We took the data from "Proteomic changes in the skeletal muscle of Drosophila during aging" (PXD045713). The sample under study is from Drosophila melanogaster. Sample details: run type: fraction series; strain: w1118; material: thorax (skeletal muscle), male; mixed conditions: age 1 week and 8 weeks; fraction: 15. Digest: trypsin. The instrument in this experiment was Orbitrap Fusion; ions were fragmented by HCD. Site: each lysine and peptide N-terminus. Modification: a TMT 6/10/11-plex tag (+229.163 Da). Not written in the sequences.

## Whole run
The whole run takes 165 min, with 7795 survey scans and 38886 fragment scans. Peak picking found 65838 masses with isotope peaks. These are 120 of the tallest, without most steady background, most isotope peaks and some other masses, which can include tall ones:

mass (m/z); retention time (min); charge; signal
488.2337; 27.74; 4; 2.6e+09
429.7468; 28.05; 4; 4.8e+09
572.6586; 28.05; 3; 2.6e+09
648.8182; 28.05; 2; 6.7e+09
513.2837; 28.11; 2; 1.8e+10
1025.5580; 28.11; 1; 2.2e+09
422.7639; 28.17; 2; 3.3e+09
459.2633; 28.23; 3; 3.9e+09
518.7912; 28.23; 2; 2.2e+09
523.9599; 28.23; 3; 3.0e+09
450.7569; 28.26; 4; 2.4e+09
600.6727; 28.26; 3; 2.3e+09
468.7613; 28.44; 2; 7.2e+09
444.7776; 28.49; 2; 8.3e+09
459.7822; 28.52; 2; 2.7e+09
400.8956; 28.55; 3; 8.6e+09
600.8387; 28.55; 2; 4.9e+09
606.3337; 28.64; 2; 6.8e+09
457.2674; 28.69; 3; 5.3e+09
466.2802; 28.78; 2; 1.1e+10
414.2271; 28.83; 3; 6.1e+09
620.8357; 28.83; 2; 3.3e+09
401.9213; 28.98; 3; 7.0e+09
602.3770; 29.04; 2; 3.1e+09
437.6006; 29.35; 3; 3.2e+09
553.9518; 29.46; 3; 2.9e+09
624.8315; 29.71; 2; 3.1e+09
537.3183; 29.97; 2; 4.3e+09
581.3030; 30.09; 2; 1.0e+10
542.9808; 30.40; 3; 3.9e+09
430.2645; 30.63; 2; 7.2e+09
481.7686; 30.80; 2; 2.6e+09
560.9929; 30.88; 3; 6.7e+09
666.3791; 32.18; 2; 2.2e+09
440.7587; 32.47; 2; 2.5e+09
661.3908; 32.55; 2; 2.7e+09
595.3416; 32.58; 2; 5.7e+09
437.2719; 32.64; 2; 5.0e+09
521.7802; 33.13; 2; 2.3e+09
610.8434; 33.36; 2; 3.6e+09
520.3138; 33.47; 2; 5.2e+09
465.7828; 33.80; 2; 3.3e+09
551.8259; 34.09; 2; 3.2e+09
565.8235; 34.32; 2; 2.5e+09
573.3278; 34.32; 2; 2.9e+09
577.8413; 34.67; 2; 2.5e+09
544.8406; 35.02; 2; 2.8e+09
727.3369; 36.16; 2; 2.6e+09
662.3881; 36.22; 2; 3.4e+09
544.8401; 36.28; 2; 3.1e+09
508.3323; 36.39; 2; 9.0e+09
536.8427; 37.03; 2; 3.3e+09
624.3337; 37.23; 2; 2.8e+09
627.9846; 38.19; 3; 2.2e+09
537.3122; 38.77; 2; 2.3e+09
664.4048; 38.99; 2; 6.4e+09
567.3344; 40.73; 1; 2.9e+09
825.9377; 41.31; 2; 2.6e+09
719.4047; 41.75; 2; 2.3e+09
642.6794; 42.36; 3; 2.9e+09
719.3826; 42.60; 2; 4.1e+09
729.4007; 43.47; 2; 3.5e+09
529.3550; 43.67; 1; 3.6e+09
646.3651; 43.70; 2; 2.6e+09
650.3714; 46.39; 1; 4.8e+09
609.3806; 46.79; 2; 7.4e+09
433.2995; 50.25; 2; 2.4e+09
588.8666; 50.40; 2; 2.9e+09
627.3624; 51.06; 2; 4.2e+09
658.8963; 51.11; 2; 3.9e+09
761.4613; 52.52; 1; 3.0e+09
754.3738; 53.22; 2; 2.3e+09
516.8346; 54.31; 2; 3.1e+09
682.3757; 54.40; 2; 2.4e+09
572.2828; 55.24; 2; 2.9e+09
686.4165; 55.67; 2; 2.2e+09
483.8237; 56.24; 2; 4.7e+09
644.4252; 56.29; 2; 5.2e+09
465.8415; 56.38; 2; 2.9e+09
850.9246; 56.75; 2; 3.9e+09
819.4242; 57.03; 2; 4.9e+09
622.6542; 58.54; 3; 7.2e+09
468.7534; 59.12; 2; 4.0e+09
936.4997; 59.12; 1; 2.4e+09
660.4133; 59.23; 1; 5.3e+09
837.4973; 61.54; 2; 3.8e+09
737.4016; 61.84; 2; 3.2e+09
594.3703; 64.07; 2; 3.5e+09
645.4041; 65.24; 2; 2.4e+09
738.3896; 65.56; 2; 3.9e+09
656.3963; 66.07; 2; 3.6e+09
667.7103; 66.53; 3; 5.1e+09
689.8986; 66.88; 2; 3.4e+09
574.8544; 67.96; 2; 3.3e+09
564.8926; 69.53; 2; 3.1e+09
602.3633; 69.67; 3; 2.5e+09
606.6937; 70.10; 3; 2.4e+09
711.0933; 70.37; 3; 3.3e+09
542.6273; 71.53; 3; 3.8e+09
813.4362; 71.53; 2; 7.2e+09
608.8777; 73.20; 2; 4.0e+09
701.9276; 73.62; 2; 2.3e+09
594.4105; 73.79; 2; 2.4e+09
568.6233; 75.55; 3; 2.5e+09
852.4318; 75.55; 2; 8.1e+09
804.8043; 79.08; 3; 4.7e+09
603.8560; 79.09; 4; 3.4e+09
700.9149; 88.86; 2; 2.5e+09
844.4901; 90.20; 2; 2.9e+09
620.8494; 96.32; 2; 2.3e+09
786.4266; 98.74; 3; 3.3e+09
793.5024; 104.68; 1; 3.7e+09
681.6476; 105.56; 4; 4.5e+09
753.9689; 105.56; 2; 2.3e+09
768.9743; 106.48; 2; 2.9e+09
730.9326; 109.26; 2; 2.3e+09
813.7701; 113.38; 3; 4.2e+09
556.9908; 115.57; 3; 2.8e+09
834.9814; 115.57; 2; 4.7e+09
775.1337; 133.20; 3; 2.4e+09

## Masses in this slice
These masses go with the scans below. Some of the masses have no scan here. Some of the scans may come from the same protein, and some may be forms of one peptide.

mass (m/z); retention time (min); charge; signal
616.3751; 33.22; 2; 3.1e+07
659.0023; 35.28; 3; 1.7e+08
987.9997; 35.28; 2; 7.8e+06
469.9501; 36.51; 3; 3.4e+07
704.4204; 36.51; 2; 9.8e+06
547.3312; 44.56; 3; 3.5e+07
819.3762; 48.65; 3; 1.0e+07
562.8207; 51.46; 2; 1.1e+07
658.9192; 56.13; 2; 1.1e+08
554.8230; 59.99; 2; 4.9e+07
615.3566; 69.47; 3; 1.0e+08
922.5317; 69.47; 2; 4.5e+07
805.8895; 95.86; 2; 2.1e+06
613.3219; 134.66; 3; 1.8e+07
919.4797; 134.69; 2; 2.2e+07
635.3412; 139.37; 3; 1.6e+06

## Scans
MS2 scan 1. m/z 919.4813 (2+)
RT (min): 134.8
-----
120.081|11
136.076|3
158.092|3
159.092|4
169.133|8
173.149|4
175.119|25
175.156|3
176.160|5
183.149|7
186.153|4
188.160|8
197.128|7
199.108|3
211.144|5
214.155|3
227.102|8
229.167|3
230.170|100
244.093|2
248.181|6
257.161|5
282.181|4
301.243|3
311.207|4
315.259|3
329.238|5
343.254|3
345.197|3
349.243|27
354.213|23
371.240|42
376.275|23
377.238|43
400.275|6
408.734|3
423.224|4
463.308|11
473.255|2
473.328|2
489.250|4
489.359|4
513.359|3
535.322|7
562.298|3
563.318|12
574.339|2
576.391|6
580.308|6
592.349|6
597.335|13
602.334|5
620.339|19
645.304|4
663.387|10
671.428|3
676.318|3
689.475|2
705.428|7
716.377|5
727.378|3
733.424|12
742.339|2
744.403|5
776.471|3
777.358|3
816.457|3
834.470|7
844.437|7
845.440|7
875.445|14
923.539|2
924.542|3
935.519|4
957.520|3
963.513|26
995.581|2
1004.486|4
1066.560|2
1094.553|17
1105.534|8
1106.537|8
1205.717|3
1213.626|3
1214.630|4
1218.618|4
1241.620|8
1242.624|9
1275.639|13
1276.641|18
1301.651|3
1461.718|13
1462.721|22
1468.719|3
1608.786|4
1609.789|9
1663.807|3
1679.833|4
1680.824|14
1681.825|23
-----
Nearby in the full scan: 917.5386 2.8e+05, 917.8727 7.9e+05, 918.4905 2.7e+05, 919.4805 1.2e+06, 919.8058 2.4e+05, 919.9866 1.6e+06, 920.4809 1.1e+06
Labelled peaks: 230.170 -> intact tag | 377.238 -> b1 | 371.240 -> y3 | 349.243 -> a1 | 963.513 -> b6 | 175.119 -> y1 | 354.213 -> y3-NH3 | 1462.721 -> y12 13C | 620.339 -> b3 | 1276.641 -> y11 13C | 1094.553 -> b7 | 875.445 -> y7 | 1275.639 -> y11 | 1461.718 -> y12 | 597.335 -> y5 | 733.424 -> b4 | 563.318 -> b2 | 120.081 -> F immonium | 1242.624 -> b8 13C | 169.133 -> int(PV-CO) | 1106.537 -> y9 13C | 1241.620 -> b8 | 1105.534 -> y9 | 227.102 -> int(PE) | 535.322 -> a2 | 197.128 -> int(PV) | 834.470 -> b5 | 705.428 -> a4 | 580.308 -> y5-NH3 | 592.349 -> a3 | 744.403 -> y6 | 602.334 -> b3-H2O | 257.161 -> y2-NH3 | 159.092 -> W immonium | 935.519 -> a6 | 1218.618 -> y10 | 1004.486 -> y8 | 1214.630 -> a8 13C | 423.224 -> int(PEPV) | 727.378 -> y6-NH3 | 816.457 -> b5-H2O | 158.092 -> y1-NH3 | 1213.626 -> a8 | 199.108 -> int(PE-CO) | 1066.560 -> a7
Proposed peptide: FWGLTEMFPEPVR
Est. probability: 99%

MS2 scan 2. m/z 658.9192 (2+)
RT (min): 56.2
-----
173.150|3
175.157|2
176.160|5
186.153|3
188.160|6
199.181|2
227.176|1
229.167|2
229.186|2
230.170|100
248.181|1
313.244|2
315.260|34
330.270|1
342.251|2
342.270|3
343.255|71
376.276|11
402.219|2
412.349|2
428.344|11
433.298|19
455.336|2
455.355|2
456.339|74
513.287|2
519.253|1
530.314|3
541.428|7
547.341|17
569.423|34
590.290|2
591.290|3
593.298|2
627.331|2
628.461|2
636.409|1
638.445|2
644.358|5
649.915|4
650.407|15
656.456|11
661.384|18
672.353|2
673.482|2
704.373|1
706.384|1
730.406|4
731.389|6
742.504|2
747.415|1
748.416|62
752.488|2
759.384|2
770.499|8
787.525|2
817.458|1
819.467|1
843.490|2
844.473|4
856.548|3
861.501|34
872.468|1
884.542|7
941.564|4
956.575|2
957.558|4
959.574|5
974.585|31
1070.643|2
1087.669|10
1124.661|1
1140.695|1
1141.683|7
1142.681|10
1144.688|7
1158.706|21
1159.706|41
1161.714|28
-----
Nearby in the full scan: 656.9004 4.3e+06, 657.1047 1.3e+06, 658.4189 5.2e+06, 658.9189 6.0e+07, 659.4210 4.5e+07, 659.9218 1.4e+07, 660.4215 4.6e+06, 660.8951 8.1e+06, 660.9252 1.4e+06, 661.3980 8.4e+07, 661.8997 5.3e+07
Labelled peaks: 230.170 -> intact tag | 456.339 -> b2 | 343.255 -> b1 | 748.416 -> y5 | 861.501 -> y6 | 315.260 -> a1 | 569.423 -> b3 | 974.585 -> y7 | 433.298 -> y2 | 661.384 -> y4 | 547.341 -> y3 | 650.407 -> p-NH3 2+ | 656.456 -> b4 | 376.276 -> y1 | 428.344 -> a2 | 770.499 -> b5 | 541.428 -> a3 | 884.542 -> b6 | 731.389 -> y5-NH3 | 644.358 -> y4-NH3 | 957.558 -> y7-NH3 | 649.915 -> p-H2O 2+ | 844.473 -> y6-NH3 | 941.564 -> b7 | 730.406 -> y5-H2O | 856.548 -> a6 | 530.314 -> y3-NH3 | 742.504 -> a5 | 752.488 -> b5-H2O | 199.181 -> int(LI-CO) | 638.445 -> b4-H2O | 843.490 -> y6-H2O | 628.461 -> a4 | 956.575 -> y7-H2O | 227.176 -> int(LI)
Proposed peptide: LLISNNGK
Est. probability: 99%

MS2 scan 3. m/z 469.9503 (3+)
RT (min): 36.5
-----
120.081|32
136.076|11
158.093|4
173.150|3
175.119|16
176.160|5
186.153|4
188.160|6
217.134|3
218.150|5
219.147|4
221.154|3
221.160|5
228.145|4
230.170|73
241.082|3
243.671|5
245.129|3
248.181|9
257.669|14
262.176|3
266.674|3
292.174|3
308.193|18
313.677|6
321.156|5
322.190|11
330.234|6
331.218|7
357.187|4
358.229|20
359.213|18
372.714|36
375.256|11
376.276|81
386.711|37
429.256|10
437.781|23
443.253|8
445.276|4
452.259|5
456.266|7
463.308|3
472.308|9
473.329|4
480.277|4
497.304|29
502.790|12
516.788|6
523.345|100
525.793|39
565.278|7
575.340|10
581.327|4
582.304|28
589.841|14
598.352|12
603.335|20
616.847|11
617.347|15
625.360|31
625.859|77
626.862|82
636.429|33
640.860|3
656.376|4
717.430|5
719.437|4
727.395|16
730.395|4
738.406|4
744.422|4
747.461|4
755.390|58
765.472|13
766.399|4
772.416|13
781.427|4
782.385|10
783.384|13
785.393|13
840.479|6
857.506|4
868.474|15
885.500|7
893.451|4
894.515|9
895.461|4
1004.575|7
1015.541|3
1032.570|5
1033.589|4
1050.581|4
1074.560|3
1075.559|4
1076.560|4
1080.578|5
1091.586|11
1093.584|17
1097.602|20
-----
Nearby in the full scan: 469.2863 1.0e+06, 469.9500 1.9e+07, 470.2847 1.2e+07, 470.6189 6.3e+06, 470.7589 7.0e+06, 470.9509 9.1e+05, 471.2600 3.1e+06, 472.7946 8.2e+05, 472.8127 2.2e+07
Labelled peaks: 523.345 -> y2 | 376.276 -> y1 | 230.170 -> intact tag | 755.390 -> b4-NH3 | 386.711 -> b4 2+ | 636.429 -> y3 | 120.081 -> F immonium | 625.360 -> b3-H2O | 497.304 -> b2-NH3 | 358.229 -> b1 | 868.474 -> b5-NH3 | 257.669 -> b2 2+ | 765.472 -> y4 | 772.416 -> b4 | 322.190 -> b3 2+ | 894.515 -> y5 | 443.253 -> b5 2+ | 1004.575 -> a6 | 885.500 -> b5 | 516.788 -> b6 2+ | 313.677 -> b3-NH3 2+ | 330.234 -> a1 | 1032.570 -> b6 | 747.461 -> y4-H2O | 744.422 -> a4 | 1033.589 -> y6-NH3 | 857.506 -> a5 | 1015.541 -> b6-NH3 | 262.176 -> y2 2+
Proposed peptide: QREELFK
Est. probability: 99%

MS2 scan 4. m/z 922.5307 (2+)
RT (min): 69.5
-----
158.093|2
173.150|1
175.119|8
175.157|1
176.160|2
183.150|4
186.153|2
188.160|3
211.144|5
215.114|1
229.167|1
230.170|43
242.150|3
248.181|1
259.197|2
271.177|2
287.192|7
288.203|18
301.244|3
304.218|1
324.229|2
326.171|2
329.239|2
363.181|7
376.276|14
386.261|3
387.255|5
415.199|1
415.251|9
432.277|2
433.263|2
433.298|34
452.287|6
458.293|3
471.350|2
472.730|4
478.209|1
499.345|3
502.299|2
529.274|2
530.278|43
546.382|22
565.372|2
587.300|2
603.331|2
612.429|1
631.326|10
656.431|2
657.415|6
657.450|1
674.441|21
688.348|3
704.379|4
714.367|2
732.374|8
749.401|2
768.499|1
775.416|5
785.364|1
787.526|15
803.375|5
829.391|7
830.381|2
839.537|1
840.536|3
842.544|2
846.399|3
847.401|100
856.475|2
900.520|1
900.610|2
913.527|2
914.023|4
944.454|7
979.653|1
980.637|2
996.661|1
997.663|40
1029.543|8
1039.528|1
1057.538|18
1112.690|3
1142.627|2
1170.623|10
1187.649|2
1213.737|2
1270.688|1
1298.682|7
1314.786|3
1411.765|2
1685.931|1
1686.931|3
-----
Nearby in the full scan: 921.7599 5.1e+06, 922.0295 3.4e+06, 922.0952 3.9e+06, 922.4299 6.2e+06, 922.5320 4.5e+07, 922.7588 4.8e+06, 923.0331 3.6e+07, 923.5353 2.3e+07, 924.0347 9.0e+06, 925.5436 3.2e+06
Labelled peaks: 847.401 -> b6 | 530.278 -> b3 | 230.170 -> intact tag | 997.663 -> y7 | 433.298 -> y2 | 546.382 -> y3 | 674.441 -> y4 | 1057.538 -> b8 | 787.526 -> y5 | 376.276 -> y1 | 631.326 -> b4 | 1170.623 -> b9 | 415.251 -> b2 | 732.374 -> b5 | 1029.543 -> a8 | 944.454 -> b7 | 1298.682 -> b10 | 287.192 -> b1 | 829.391 -> b6-H2O | 452.287 -> int(PIIQ) | 657.415 -> y4-NH3 | 387.255 -> a2 | 211.144 -> int(PI) | 183.150 -> int(PI-CO) | 704.379 -> a5 | 914.023 -> p-NH3 2+ | 242.150 -> int(IQ) | 1314.786 -> y10 | 1112.690 -> y8 | 656.431 -> y4-H2O | 324.229 -> int(PII) | 259.197 -> a1 | 565.372 -> int(PIIQI) | 913.527 -> p-H2O 2+ | 603.331 -> a4 | 1142.627 -> a9 | 980.637 -> y7-NH3 | 1411.765 -> b11 | 900.610 -> y6 | 830.381 -> b6-NH3 | 1213.737 -> y9 | 326.171 -> int(DPI) | 714.367 -> b5-H2O | 1270.688 -> a10 | 1039.528 -> b8-H2O
Proposed peptide: GQDTTDPIIQIGK
Est. probability: 99%

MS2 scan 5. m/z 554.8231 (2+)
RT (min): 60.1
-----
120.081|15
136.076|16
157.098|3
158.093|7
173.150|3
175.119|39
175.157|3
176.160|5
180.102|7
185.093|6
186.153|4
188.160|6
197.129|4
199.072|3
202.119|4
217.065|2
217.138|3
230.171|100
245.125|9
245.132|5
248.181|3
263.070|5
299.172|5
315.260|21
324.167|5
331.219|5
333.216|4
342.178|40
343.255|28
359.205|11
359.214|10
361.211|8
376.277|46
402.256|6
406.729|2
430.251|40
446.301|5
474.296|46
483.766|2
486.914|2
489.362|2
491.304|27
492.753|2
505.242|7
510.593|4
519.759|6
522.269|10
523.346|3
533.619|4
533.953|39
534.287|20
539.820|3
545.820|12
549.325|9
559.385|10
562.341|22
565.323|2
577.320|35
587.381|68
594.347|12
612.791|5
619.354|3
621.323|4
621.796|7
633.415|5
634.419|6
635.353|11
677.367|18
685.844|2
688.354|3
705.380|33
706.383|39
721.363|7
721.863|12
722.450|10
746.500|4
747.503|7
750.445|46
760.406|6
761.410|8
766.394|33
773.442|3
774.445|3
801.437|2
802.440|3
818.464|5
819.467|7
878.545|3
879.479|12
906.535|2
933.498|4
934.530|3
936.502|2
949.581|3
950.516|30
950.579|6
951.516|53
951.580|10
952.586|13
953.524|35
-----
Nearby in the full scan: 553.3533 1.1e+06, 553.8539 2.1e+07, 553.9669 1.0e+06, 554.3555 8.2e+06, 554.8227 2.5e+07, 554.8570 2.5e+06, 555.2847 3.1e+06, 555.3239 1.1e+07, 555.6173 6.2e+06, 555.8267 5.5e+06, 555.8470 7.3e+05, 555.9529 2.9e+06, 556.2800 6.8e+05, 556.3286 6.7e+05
Labelled peaks: 230.171 -> intact tag | 587.381 -> b3 | 474.296 -> b2 | 750.445 -> b4 | 342.178 -> y3-NH3 | 175.119 -> y1 | 766.394 -> y6 | 343.255 -> b1 | 315.260 -> a1 | 136.076 -> Y immonium | 545.820 -> p-H2O 2+ | 359.205 -> y3 | 635.353 -> y5 | 722.450 -> a4 | 522.269 -> y4 | 559.385 -> a3 | 245.125 -> y2-NH3 | 505.242 -> y4-NH3 | 158.093 -> y1-NH3 | 446.301 -> a2 | 934.530 -> b6 | 906.535 -> a6
Proposed peptide: IMLYPSR
Est. probability: 95%

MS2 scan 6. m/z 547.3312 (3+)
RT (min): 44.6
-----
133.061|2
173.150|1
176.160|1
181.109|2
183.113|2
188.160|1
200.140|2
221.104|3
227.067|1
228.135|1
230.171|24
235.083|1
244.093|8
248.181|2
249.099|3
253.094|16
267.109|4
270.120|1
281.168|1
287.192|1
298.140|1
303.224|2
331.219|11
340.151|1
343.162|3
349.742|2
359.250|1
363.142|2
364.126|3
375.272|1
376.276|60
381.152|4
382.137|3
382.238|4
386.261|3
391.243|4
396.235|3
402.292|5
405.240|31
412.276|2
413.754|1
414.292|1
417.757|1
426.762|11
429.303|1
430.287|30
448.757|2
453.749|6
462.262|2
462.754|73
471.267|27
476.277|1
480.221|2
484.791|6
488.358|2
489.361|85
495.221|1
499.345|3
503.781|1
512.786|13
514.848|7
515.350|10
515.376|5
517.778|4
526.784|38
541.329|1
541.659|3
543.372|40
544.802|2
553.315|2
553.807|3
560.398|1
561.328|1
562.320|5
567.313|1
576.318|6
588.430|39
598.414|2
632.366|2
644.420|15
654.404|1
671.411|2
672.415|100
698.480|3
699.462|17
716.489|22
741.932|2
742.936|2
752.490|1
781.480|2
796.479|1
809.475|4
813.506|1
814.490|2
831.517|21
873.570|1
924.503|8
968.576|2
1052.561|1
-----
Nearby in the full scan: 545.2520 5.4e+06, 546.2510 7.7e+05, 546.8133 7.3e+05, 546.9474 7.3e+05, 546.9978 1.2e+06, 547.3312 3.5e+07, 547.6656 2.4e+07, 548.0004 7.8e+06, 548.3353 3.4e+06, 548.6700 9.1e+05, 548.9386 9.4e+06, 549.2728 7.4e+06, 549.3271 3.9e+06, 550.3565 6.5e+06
Labelled peaks: 672.415 -> b4 | 489.361 -> y2 | 462.754 -> b6 2+ | 376.276 -> y1 | 543.372 -> b3 | 588.430 -> y3 | 526.784 -> b7 2+ | 405.240 -> b5 2+ | 430.287 -> b2 | 230.171 -> intact tag | 716.489 -> y4 | 831.517 -> y5 | 699.462 -> y4-NH3 | 253.094 -> int(HD) | 644.420 -> a4 | 331.219 -> b1 | 244.093 -> int(DQ) | 924.503 -> b6 | 453.749 -> b6-H2O 2+ | 576.318 -> b8 2+ | 484.791 -> y6 2+ | 402.292 -> a2 | 515.376 -> a3 | 809.475 -> b5 | 267.109 -> int(EH) | 381.152 -> int(HDQ) | 517.778 -> b7-H2O 2+ | 382.137 -> int(EHD) | 541.659 -> p-NH3 3+ | 249.099 -> int(EH-H2O) | 364.126 -> int(EHD-H2O) | 698.480 -> y4-H2O | 396.235 -> b5-H2O 2+ | 343.162 -> int(DQV) | 781.480 -> a5 | 814.490 -> y5-NH3 | 968.576 -> y6 | 303.224 -> a1 | 412.276 -> b2-H2O | 200.140 -> int(QV-CO) | 480.221 -> int(HDQV) | 541.329 -> p-H2O 3+ | 654.404 -> b4-H2O | 476.277 -> y6-NH3 2+ | 359.250 -> y1-NH3 | 228.135 -> int(QV) | 1052.561 -> b7 | 567.313 -> b8-H2O 2+ | 495.221 -> int(LEHD) | 813.506 -> y5-H2O
Proposed peptide: TVLEHDQVIK
Est. probability: 99%

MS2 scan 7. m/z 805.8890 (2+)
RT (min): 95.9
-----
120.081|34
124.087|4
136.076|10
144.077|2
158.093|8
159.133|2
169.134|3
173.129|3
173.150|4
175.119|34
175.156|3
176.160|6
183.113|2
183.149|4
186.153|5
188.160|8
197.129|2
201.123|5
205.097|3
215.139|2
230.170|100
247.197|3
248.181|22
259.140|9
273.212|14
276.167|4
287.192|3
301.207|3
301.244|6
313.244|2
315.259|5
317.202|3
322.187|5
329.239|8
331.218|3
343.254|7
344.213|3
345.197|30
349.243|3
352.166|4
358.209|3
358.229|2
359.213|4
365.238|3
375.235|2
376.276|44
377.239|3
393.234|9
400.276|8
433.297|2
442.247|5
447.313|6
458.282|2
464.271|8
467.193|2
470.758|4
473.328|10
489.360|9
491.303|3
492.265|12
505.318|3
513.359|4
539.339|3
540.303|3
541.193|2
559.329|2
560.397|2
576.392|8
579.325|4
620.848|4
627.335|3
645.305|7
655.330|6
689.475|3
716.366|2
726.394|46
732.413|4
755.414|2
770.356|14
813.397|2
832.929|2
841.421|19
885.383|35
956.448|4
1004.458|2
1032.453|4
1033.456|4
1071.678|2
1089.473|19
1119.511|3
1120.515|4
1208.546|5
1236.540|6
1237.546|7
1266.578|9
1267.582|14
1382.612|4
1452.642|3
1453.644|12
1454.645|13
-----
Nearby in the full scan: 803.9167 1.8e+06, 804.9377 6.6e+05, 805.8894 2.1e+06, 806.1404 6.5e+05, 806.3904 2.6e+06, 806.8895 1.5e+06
Labelled peaks: 230.170 -> intact tag | 726.394 -> y6 | 885.383 -> b5 | 120.081 -> F immonium | 175.119 -> y1 | 345.197 -> b1 | 1089.473 -> b7 | 841.421 -> y7 | 770.356 -> b4 | 1267.582 -> y10 13C | 492.265 -> b2 | 136.076 -> Y immonium | 259.140 -> y2-NH3 | 1266.578 -> y10 | 464.271 -> a2 | 158.093 -> y1-NH3 | 1237.546 -> b8 13C | 655.330 -> b3 | 1236.540 -> b8 | 1208.546 -> a8 | 201.123 -> int(VT) | 1120.515 -> y9 13C | 579.325 -> y5 | 1033.456 -> b6 13C | 1032.453 -> b6 | 956.448 -> y8 | 276.167 -> y2 | 352.166 -> int(FGF) | 1119.511 -> y9 | 205.097 -> int(FG) | 358.209 -> y3-NH3 | 173.129 -> int(VT-CO) | 317.202 -> a1 | 627.335 -> a3 | 375.235 -> y3 | 541.193 -> int(FYDD) | 183.113 -> int(VT-H2O) | 467.193 -> int(DFGF) | 1004.458 -> a6
Proposed peptide: DFYDDFGFVTR
Est. probability: 99%

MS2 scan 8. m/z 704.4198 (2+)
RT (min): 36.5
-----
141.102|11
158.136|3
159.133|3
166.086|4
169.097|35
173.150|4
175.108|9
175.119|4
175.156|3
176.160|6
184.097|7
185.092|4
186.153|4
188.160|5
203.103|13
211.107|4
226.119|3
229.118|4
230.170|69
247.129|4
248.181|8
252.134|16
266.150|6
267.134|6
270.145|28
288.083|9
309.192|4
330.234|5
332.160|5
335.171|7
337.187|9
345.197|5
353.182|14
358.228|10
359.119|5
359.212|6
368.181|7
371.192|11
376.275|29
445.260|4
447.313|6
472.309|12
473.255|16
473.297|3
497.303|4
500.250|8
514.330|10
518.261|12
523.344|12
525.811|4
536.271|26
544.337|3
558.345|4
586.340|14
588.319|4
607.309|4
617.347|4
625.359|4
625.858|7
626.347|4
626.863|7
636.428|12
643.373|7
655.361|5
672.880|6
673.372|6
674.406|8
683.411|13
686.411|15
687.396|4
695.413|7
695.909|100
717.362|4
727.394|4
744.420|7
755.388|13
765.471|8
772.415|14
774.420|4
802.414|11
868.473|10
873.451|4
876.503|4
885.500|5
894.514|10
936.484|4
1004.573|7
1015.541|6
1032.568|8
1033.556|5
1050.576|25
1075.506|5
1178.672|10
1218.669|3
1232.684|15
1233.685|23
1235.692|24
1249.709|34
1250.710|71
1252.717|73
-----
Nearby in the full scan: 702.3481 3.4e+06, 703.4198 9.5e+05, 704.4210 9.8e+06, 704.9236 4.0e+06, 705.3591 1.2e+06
Same neutral mass as scan 3, in a different charge state and at about the same time. The peaks in common include that scan's b4, b5, b6, y1, y2, y3, y4 and y5.
Labelled peaks: 695.909 -> p-NH3 2+ | 230.170 -> intact tag | 376.275 -> y1 | 772.415 -> b4 | 755.388 -> b4-NH3 | 636.428 -> y3 | 523.344 -> y2 | 358.228 -> b1 | 894.514 -> y5 | 514.330 -> b2 | 868.473 -> b5-NH3 | 1032.568 -> b6 | 765.471 -> y4 | 695.413 -> p-H2O 2+ | 1004.573 -> a6 | 744.420 -> a4 | 643.373 -> b3 | 1015.541 -> b6-NH3 | 885.500 -> b5 | 330.234 -> a1 | 497.303 -> b2-NH3 | 626.347 -> b3-NH3 | 525.811 -> y6 2+ | 876.503 -> y5-H2O | 625.359 -> b3-H2O
Proposed peptide: QREELFK
Est. probability: 99%

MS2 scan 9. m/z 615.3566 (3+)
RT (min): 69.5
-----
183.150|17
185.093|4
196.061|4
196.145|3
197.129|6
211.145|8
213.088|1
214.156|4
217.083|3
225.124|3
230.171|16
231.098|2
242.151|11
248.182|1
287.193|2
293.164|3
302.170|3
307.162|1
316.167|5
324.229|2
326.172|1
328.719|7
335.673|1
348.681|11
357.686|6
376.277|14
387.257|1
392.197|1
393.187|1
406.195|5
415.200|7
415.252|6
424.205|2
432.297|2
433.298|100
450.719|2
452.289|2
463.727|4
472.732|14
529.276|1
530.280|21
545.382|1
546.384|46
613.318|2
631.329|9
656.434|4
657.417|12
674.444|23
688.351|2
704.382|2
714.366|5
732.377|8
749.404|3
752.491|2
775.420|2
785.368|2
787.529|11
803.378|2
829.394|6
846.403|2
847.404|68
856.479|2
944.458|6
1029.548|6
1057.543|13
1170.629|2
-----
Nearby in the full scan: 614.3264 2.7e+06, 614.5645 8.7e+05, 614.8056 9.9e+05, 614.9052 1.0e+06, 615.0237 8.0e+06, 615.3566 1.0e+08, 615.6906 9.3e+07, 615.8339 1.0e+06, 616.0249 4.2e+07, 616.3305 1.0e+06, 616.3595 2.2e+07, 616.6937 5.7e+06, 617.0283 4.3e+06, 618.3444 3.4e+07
The same neutral mass as scan 4, at another charge and at about the same time. The peaks in common include scan 4's b7, b8, b9, y1, y2, y3, y4 and y5.
Labelled peaks: 433.298 -> y2 | 847.404 -> b6 | 546.384 -> y3 | 674.444 -> y4 | 530.280 -> b3 | 183.150 -> int(PI-CO) | 230.171 -> intact tag | 376.277 -> y1 | 1057.543 -> b8 | 657.417 -> y4-NH3 | 242.151 -> int(IQ) | 787.529 -> y5 | 631.329 -> b4 | 211.145 -> int(PI) | 732.377 -> b5 | 829.394 -> b6-H2O | 944.458 -> b7 | 415.252 -> b2 | 1029.548 -> a8 | 714.366 -> b5-H2O | 185.093 -> int(DP-CO) | 214.156 -> int(IQ-CO) | 656.434 -> y4-H2O | 217.083 -> int(DT) | 704.382 -> a5 | 287.193 -> b1 | 613.318 -> b4-H2O | 452.289 -> int(PIIQ) | 1170.629 -> b9 | 324.229 -> int(PII) | 387.257 -> a2 | 326.172 -> int(DPI) | 213.088 -> int(DP)
Proposed peptide: GQDTTDPIIQIGK
Est. probability: 99%

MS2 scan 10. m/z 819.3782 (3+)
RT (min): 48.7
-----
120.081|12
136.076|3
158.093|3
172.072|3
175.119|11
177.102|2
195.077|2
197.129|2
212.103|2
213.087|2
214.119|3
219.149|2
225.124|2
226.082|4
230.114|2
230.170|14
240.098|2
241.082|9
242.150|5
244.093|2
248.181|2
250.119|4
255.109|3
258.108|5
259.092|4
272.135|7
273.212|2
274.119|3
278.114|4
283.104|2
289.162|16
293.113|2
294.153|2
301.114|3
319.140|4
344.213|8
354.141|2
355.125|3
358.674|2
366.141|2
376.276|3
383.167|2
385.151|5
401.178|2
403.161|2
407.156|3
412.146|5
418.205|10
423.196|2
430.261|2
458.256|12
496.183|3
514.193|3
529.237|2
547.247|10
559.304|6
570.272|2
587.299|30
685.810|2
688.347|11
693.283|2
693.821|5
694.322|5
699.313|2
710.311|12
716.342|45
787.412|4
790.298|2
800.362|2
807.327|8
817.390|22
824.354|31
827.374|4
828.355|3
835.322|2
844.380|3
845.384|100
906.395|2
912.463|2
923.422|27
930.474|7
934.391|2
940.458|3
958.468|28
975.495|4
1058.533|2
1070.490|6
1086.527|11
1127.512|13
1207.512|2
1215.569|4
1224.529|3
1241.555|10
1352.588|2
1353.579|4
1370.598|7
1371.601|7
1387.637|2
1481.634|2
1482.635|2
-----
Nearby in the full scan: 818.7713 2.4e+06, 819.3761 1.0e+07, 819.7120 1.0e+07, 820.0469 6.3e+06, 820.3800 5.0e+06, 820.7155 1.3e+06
Labelled peaks: 845.384 -> b5 | 716.342 -> b4 | 824.354 -> y6 | 587.299 -> b3 | 958.468 -> b6 | 923.422 -> y7 | 817.390 -> a5 | 289.162 -> y2 | 230.170 -> intact tag | 1127.512 -> y9 | 710.311 -> y5 | 120.081 -> F immonium | 458.256 -> b2 | 175.119 -> y1 | 1086.527 -> b7 | 688.347 -> a4 | 418.205 -> y3 | 547.247 -> y4 | 1241.555 -> y10 | 241.082 -> int(EE-H2O) | 807.327 -> y6-NH3 | 344.213 -> b1 | 1371.601 -> y11 13C | 272.135 -> y2-NH3 | 930.474 -> a6 | 1370.598 -> y11 | 559.304 -> a3 | 1070.490 -> y8 | 242.150 -> int(LQ) | 258.108 -> int(QE) | 827.374 -> b5-H2O | 226.082 -> int(NE-H2O) | 259.092 -> int(EE) | 1215.569 -> b8 | 319.140 -> int(NGF) | 1353.579 -> y11-NH3 | 278.114 -> int(NY) | 250.119 -> int(NY-CO) | 828.355 -> b5-NH3 | 1224.529 -> y10-NH3 | 172.072 -> int(NG) | 214.119 -> int(VN) | 158.093 -> y1-NH3 | 940.458 -> b6-H2O | 301.114 -> int(ENG) | 136.076 -> Y immonium | 407.156 -> int(NYE) | 1058.533 -> a7 | 230.114 -> int(QE-CO) | 240.098 -> int(QE-H2O) | 906.395 -> y7-NH3 | 430.261 -> a2 | 293.113 -> int(YE) | 283.104 -> int(ENG-H2O) | 401.178 -> y3-NH3 | 699.313 -> b4-NH3 | 693.283 -> y5-NH3 | 1482.635 -> y12-NH3 13C | 1481.634 -> y12-NH3 | 244.093 -> int(NE) | 529.237 -> y4-H2O | 570.272 -> b3-NH3 | 1352.588 -> y11-H2O
Proposed peptide: NNEEELQENGFVNYEENR
Est. probability: 99%

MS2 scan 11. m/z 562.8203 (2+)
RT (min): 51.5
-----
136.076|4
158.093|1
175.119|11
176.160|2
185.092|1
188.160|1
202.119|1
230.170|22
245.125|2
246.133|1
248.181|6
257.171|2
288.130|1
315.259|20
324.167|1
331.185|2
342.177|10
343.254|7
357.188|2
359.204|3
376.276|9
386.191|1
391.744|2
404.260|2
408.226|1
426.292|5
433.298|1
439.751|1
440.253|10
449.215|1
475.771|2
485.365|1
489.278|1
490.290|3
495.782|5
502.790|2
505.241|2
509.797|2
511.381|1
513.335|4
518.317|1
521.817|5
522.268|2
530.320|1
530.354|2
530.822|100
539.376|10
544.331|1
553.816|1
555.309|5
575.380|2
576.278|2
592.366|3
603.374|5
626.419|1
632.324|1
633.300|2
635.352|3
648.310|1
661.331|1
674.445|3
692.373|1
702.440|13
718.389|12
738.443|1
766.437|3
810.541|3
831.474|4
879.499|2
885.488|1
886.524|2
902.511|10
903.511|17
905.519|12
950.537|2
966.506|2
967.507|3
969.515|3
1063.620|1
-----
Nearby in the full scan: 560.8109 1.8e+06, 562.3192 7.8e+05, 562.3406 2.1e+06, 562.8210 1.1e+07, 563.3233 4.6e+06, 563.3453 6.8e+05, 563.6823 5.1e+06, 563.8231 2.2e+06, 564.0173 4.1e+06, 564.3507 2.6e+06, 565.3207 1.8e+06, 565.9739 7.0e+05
Relative to scan 5, this peptide measures about 15.99 Da heavier. Recurring here: that scan's b1, y1, y3, y4 and y5. Moved by the same mass: that scan's b2 to 490.290, b3 to 603.374, b4 to 766.437.
Labelled peaks: 530.822 -> p-CH4SO 2+ | 230.170 -> intact tag | 315.259 -> a1 | 702.440 -> b4-CH4SO | 718.389 -> y6-CH4SO | 175.119 -> y1 | 539.376 -> b3-CH4SO | 342.177 -> y3-NH3 | 343.254 -> b1 | 603.374 -> b3 | 426.292 -> b2-CH4SO | 136.076 -> Y immonium | 766.437 -> b4 | 635.352 -> y5 | 490.290 -> b2 | 359.204 -> y3 | 245.125 -> y2-NH3 | 522.268 -> y4 | 886.524 -> b6-CH4SO | 505.241 -> y4-NH3 | 575.380 -> a3 | 158.093 -> y1-NH3 | 553.816 -> p-H2O 2+ | 738.443 -> a4
Proposed peptide: IM[+15.9949]LYPSR
Est. probability: 99%

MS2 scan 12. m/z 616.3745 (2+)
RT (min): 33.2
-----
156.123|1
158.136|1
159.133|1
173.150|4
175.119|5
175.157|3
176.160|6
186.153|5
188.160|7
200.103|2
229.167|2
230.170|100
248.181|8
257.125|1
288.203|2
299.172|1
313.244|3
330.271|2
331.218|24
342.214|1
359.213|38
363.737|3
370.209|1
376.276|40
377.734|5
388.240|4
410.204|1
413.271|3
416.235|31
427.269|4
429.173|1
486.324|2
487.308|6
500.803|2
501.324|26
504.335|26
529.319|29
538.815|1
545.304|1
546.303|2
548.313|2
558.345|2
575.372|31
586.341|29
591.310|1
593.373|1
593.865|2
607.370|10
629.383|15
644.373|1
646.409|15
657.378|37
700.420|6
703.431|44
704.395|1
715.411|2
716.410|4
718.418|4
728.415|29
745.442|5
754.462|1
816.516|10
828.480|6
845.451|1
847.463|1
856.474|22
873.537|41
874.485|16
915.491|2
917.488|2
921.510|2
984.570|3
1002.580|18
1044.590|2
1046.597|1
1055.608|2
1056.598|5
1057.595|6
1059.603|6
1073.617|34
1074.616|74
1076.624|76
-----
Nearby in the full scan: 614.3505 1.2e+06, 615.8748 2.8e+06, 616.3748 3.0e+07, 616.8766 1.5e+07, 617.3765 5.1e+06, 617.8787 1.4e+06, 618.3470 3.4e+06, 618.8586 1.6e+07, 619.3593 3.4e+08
Labelled peaks: 230.170 -> intact tag | 703.431 -> y5 | 873.537 -> y7 | 376.276 -> y1 | 359.213 -> b1 | 657.378 -> b5 | 575.372 -> y3 | 416.235 -> b2 | 728.415 -> b6 | 586.341 -> b4 | 529.319 -> b3 | 501.324 -> a3 | 504.335 -> y2 | 331.218 -> a1 | 856.474 -> b7 | 646.409 -> y4 | 629.383 -> y4-NH3 | 816.516 -> y6 | 607.370 -> p-H2O 2+ | 828.480 -> a7 | 487.308 -> y2-NH3 | 700.420 -> a6 | 388.240 -> a2 | 558.345 -> y3-NH3 | 486.324 -> y2-H2O | 200.103 -> int(AQ) | 299.172 -> int(GLGA)
Proposed peptide: EGLGAAQK
Est. probability: 99%

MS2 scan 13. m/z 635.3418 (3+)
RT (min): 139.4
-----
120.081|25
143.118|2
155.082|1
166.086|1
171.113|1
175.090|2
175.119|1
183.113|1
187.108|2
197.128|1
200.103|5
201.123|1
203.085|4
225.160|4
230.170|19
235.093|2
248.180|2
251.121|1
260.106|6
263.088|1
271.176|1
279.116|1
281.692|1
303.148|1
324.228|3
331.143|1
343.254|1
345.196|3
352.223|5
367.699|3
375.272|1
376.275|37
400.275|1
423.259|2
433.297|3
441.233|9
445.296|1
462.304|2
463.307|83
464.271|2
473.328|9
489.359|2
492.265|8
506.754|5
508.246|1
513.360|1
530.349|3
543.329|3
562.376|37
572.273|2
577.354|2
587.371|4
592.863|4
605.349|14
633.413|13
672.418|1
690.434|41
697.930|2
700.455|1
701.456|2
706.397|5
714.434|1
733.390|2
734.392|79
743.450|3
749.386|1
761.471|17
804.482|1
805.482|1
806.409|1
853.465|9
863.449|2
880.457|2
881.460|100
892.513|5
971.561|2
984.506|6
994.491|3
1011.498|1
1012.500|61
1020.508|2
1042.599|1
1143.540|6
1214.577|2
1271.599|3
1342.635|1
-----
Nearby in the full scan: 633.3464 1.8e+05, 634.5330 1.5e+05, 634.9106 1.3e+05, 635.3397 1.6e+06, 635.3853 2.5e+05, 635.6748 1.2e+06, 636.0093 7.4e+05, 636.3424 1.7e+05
Labelled peaks: 881.460 -> b5 | 463.307 -> y2 | 734.392 -> b4 | 1012.500 -> b6 | 690.434 -> y5 | 562.376 -> y3 | 376.275 -> y1 | 120.081 -> F immonium | 230.170 -> intact tag | 761.471 -> y6 | 605.349 -> b3 | 633.413 -> y4 | 853.465 -> a5 | 492.265 -> b2 | 984.506 -> a6 | 260.106 -> int(MAG) | 1143.540 -> b7 | 892.513 -> y7 | 706.397 -> a4 | 200.103 -> int(AGA) | 203.085 -> int(MA) | 994.491 -> b6-H2O | 345.196 -> b1 | 1271.599 -> b9 | 863.449 -> b5-H2O | 577.354 -> a3 | 175.090 -> int(MA-CO) | 143.118 -> int(AV-CO) | 464.271 -> a2 | 1214.577 -> b8 | 235.093 -> int(MM-CO) | 187.108 -> int(VS) | 445.296 -> y2-H2O | 171.113 -> int(AV) | 331.143 -> int(MAGA) | 672.418 -> y5-H2O | 263.088 -> int(MM) | 279.116 -> int(FM) | 1342.635 -> b10 | 281.692 -> y3 2+ | 251.121 -> int(FM-CO)
Proposed peptide: DFLEFMMAGAVSK
Est. probability: 99%

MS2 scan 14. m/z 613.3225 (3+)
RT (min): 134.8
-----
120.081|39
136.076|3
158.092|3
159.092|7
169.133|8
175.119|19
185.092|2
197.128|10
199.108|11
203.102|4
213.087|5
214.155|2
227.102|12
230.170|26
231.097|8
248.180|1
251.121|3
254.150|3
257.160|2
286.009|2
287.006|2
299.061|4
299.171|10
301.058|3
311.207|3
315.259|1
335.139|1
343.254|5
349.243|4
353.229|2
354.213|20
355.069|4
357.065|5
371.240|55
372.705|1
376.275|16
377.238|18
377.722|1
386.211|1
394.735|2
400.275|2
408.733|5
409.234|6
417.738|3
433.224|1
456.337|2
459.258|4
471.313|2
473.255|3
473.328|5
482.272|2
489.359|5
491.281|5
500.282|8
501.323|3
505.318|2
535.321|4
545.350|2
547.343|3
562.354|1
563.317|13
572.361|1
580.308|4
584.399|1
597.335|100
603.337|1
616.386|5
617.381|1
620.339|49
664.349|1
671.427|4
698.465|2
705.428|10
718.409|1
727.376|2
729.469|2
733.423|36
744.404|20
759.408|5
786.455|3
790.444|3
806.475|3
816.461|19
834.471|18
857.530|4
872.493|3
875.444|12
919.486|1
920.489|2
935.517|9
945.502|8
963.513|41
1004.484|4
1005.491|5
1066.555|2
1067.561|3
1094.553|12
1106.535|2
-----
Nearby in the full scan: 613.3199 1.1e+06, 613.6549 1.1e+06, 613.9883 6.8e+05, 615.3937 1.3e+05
The same neutral mass as scan 1, at another charge and at about the same time. Recurring here: that scan's b6, b7, y1, y3, y5, y6, y7 and y8.
Labelled peaks: 597.335 -> y5 | 371.240 -> y3 | 620.339 -> b3 | 963.513 -> b6 | 120.081 -> F immonium | 733.423 -> b4 | 230.170 -> intact tag | 744.404 -> y6 | 354.213 -> y3-NH3 | 175.119 -> y1 | 816.461 -> b5-H2O | 834.471 -> b5 | 377.238 -> b1 | 563.317 -> b2 | 875.444 -> y7 | 227.102 -> int(PE) | 1094.553 -> b7 | 199.108 -> int(PE-CO) | 299.171 -> y5 2+ | 197.128 -> int(PV) | 705.428 -> a4 | 935.517 -> a6 | 169.133 -> int(PV-CO) | 231.097 -> int(TE) | 500.282 -> y4 | 945.502 -> b6-H2O | 159.092 -> W immonium | 213.087 -> int(TE-H2O) | 1005.491 -> y8 13C | 349.243 -> a1 | 535.321 -> a2 | 1004.484 -> y8 | 203.102 -> int(TE-CO) | 580.308 -> y5-NH3 | 158.092 -> y1-NH3 | 1067.561 -> a7 13C | 806.475 -> a5 | 257.160 -> y2-NH3 | 1066.555 -> a7 | 482.272 -> y4-H2O | 727.376 -> y6-NH3 | 353.229 -> y3-H2O | 372.705 -> y6 2+
Proposed peptide: FWGLTEMFPEPVR
Est. probability: 99%

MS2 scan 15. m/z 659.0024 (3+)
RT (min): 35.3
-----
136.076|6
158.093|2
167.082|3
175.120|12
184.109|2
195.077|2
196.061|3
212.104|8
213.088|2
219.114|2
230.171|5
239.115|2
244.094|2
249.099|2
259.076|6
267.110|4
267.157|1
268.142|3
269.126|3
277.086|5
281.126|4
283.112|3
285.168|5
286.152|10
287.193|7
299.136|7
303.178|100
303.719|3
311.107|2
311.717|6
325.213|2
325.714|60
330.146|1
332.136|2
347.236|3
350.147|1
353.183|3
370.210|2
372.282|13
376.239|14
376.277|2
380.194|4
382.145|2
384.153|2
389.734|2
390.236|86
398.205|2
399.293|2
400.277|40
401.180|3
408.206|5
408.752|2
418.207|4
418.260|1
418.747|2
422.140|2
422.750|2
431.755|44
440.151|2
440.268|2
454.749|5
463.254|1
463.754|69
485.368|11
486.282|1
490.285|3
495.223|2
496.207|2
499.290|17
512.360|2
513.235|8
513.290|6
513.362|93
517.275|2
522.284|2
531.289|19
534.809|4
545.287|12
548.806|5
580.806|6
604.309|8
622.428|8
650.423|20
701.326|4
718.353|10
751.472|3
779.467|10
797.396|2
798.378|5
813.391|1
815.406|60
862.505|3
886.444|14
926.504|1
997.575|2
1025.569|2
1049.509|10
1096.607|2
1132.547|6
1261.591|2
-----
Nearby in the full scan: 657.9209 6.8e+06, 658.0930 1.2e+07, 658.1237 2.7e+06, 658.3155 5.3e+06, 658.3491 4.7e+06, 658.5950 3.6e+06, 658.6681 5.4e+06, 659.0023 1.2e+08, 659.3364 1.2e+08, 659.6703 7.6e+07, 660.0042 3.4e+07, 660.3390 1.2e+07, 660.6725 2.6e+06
Labelled peaks: 303.178 -> y2 | 513.362 -> b3 | 390.236 -> b5 2+ | 463.754 -> b6 2+ | 815.406 -> y7 | 325.714 -> b4 2+ | 400.277 -> b2 | 650.423 -> b4 | 886.444 -> y8 | 372.282 -> a2 | 175.120 -> y1 | 545.287 -> b7 2+ | 485.368 -> a3 | 286.152 -> y2-NH3 | 779.467 -> b5 | 1049.509 -> y9 | 718.353 -> y6 | 212.104 -> int(PN) | 622.428 -> a4 | 513.235 -> int(PNSVD) | 604.309 -> y5 | 299.136 -> int(PNS) | 287.193 -> b1 | 136.076 -> Y immonium | 259.076 -> int(EM[+15.9949]-H2O) | 580.806 -> b8 2+ | 1132.547 -> y10-CH4SO | 277.086 -> int(EM[+15.9949]) | 230.171 -> intact tag | 798.378 -> y7-NH3 | 285.168 -> y2-H2O | 408.206 -> y7 2+ | 454.749 -> b6-H2O 2+ | 281.126 -> int(PNS-H2O) | 418.207 -> y3 | 267.110 -> int(HE) | 380.194 -> int(IHE) | 701.326 -> y6-NH3 | 283.112 -> int(M[+15.9949]Y-CO) | 862.505 -> b6-CH4SO | 401.180 -> y3-NH3 | 751.472 -> a5 | 517.275 -> y4 | 1025.569 -> b7-CH4SO | 422.140 -> int(EM[+15.9949]Y-H2O) | 158.093 -> y1-NH3 | 1261.591 -> y11-CH4SO | 244.094 -> int(DQ) | 1096.607 -> b8-CH4SO | 398.205 -> int(PNSV) | 311.107 -> int(M[+15.9949]Y) | 797.396 -> y7-H2O | 184.109 -> int(PN-CO) | 382.145 -> int(M[+15.9949]YA) | 249.099 -> int(HE-H2O) | 440.151 -> int(EM[+15.9949]Y) | 239.115 -> int(HE-CO) | 926.504 -> b6
Proposed peptide: GIIHEM[+15.9949]YAPNSVDQR
Est. probability: 99%

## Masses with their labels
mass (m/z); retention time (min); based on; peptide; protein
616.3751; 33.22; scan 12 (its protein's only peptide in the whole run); EGLGAAQK; Not3 (rests on one peptide)
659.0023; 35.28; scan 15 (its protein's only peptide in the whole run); GIIHEM[+15.9949]YAPNSVDQR; SPE (rests on one peptide)
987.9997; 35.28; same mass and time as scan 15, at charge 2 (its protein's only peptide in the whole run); GIIHEM[+15.9949]YAPNSVDQR; SPE (rests on one peptide)
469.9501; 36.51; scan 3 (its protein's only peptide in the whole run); QREELFK; CSN8 (rests on one peptide)
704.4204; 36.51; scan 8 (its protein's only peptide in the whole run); QREELFK; CSN8 (rests on one peptide)
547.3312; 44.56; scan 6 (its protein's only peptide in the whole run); TVLEHDQVIK; egl (rests on one peptide)
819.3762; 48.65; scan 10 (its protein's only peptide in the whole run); NNEEELQENGFVNYEENR; Uncharacterized protein, isoform C (Q9VEY0) (rests on one peptide)
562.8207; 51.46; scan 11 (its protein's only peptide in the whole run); IM[+15.9949]LYPSR; RpL35A (rests on one peptide)
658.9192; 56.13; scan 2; LLISNNGK; Nup62
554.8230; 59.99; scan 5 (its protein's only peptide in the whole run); IMLYPSR; RpL35A (rests on one peptide)
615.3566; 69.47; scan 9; GQDTTDPIIQIGK; Nup62
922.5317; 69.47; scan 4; GQDTTDPIIQIGK; Nup62
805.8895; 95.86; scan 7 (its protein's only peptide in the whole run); DFYDDFGFVTR; LD18367p (Q9I7K4) (rests on one peptide)
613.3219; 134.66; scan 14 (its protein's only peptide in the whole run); FWGLTEMFPEPVR; mge (rests on one peptide)
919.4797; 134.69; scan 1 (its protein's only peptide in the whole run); FWGLTEMFPEPVR; mge (rests on one peptide)
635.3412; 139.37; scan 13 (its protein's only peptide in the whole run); DFLEFMMAGAVSK; Rim2 (rests on one peptide)

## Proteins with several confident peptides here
- Scans 2, 4 and 9: 2 peptides of Nuclear pore glycoprotein p62 (Nup62, Q7JXF5). These scans cover residues 246-253 and 340-352 of its 394 residues.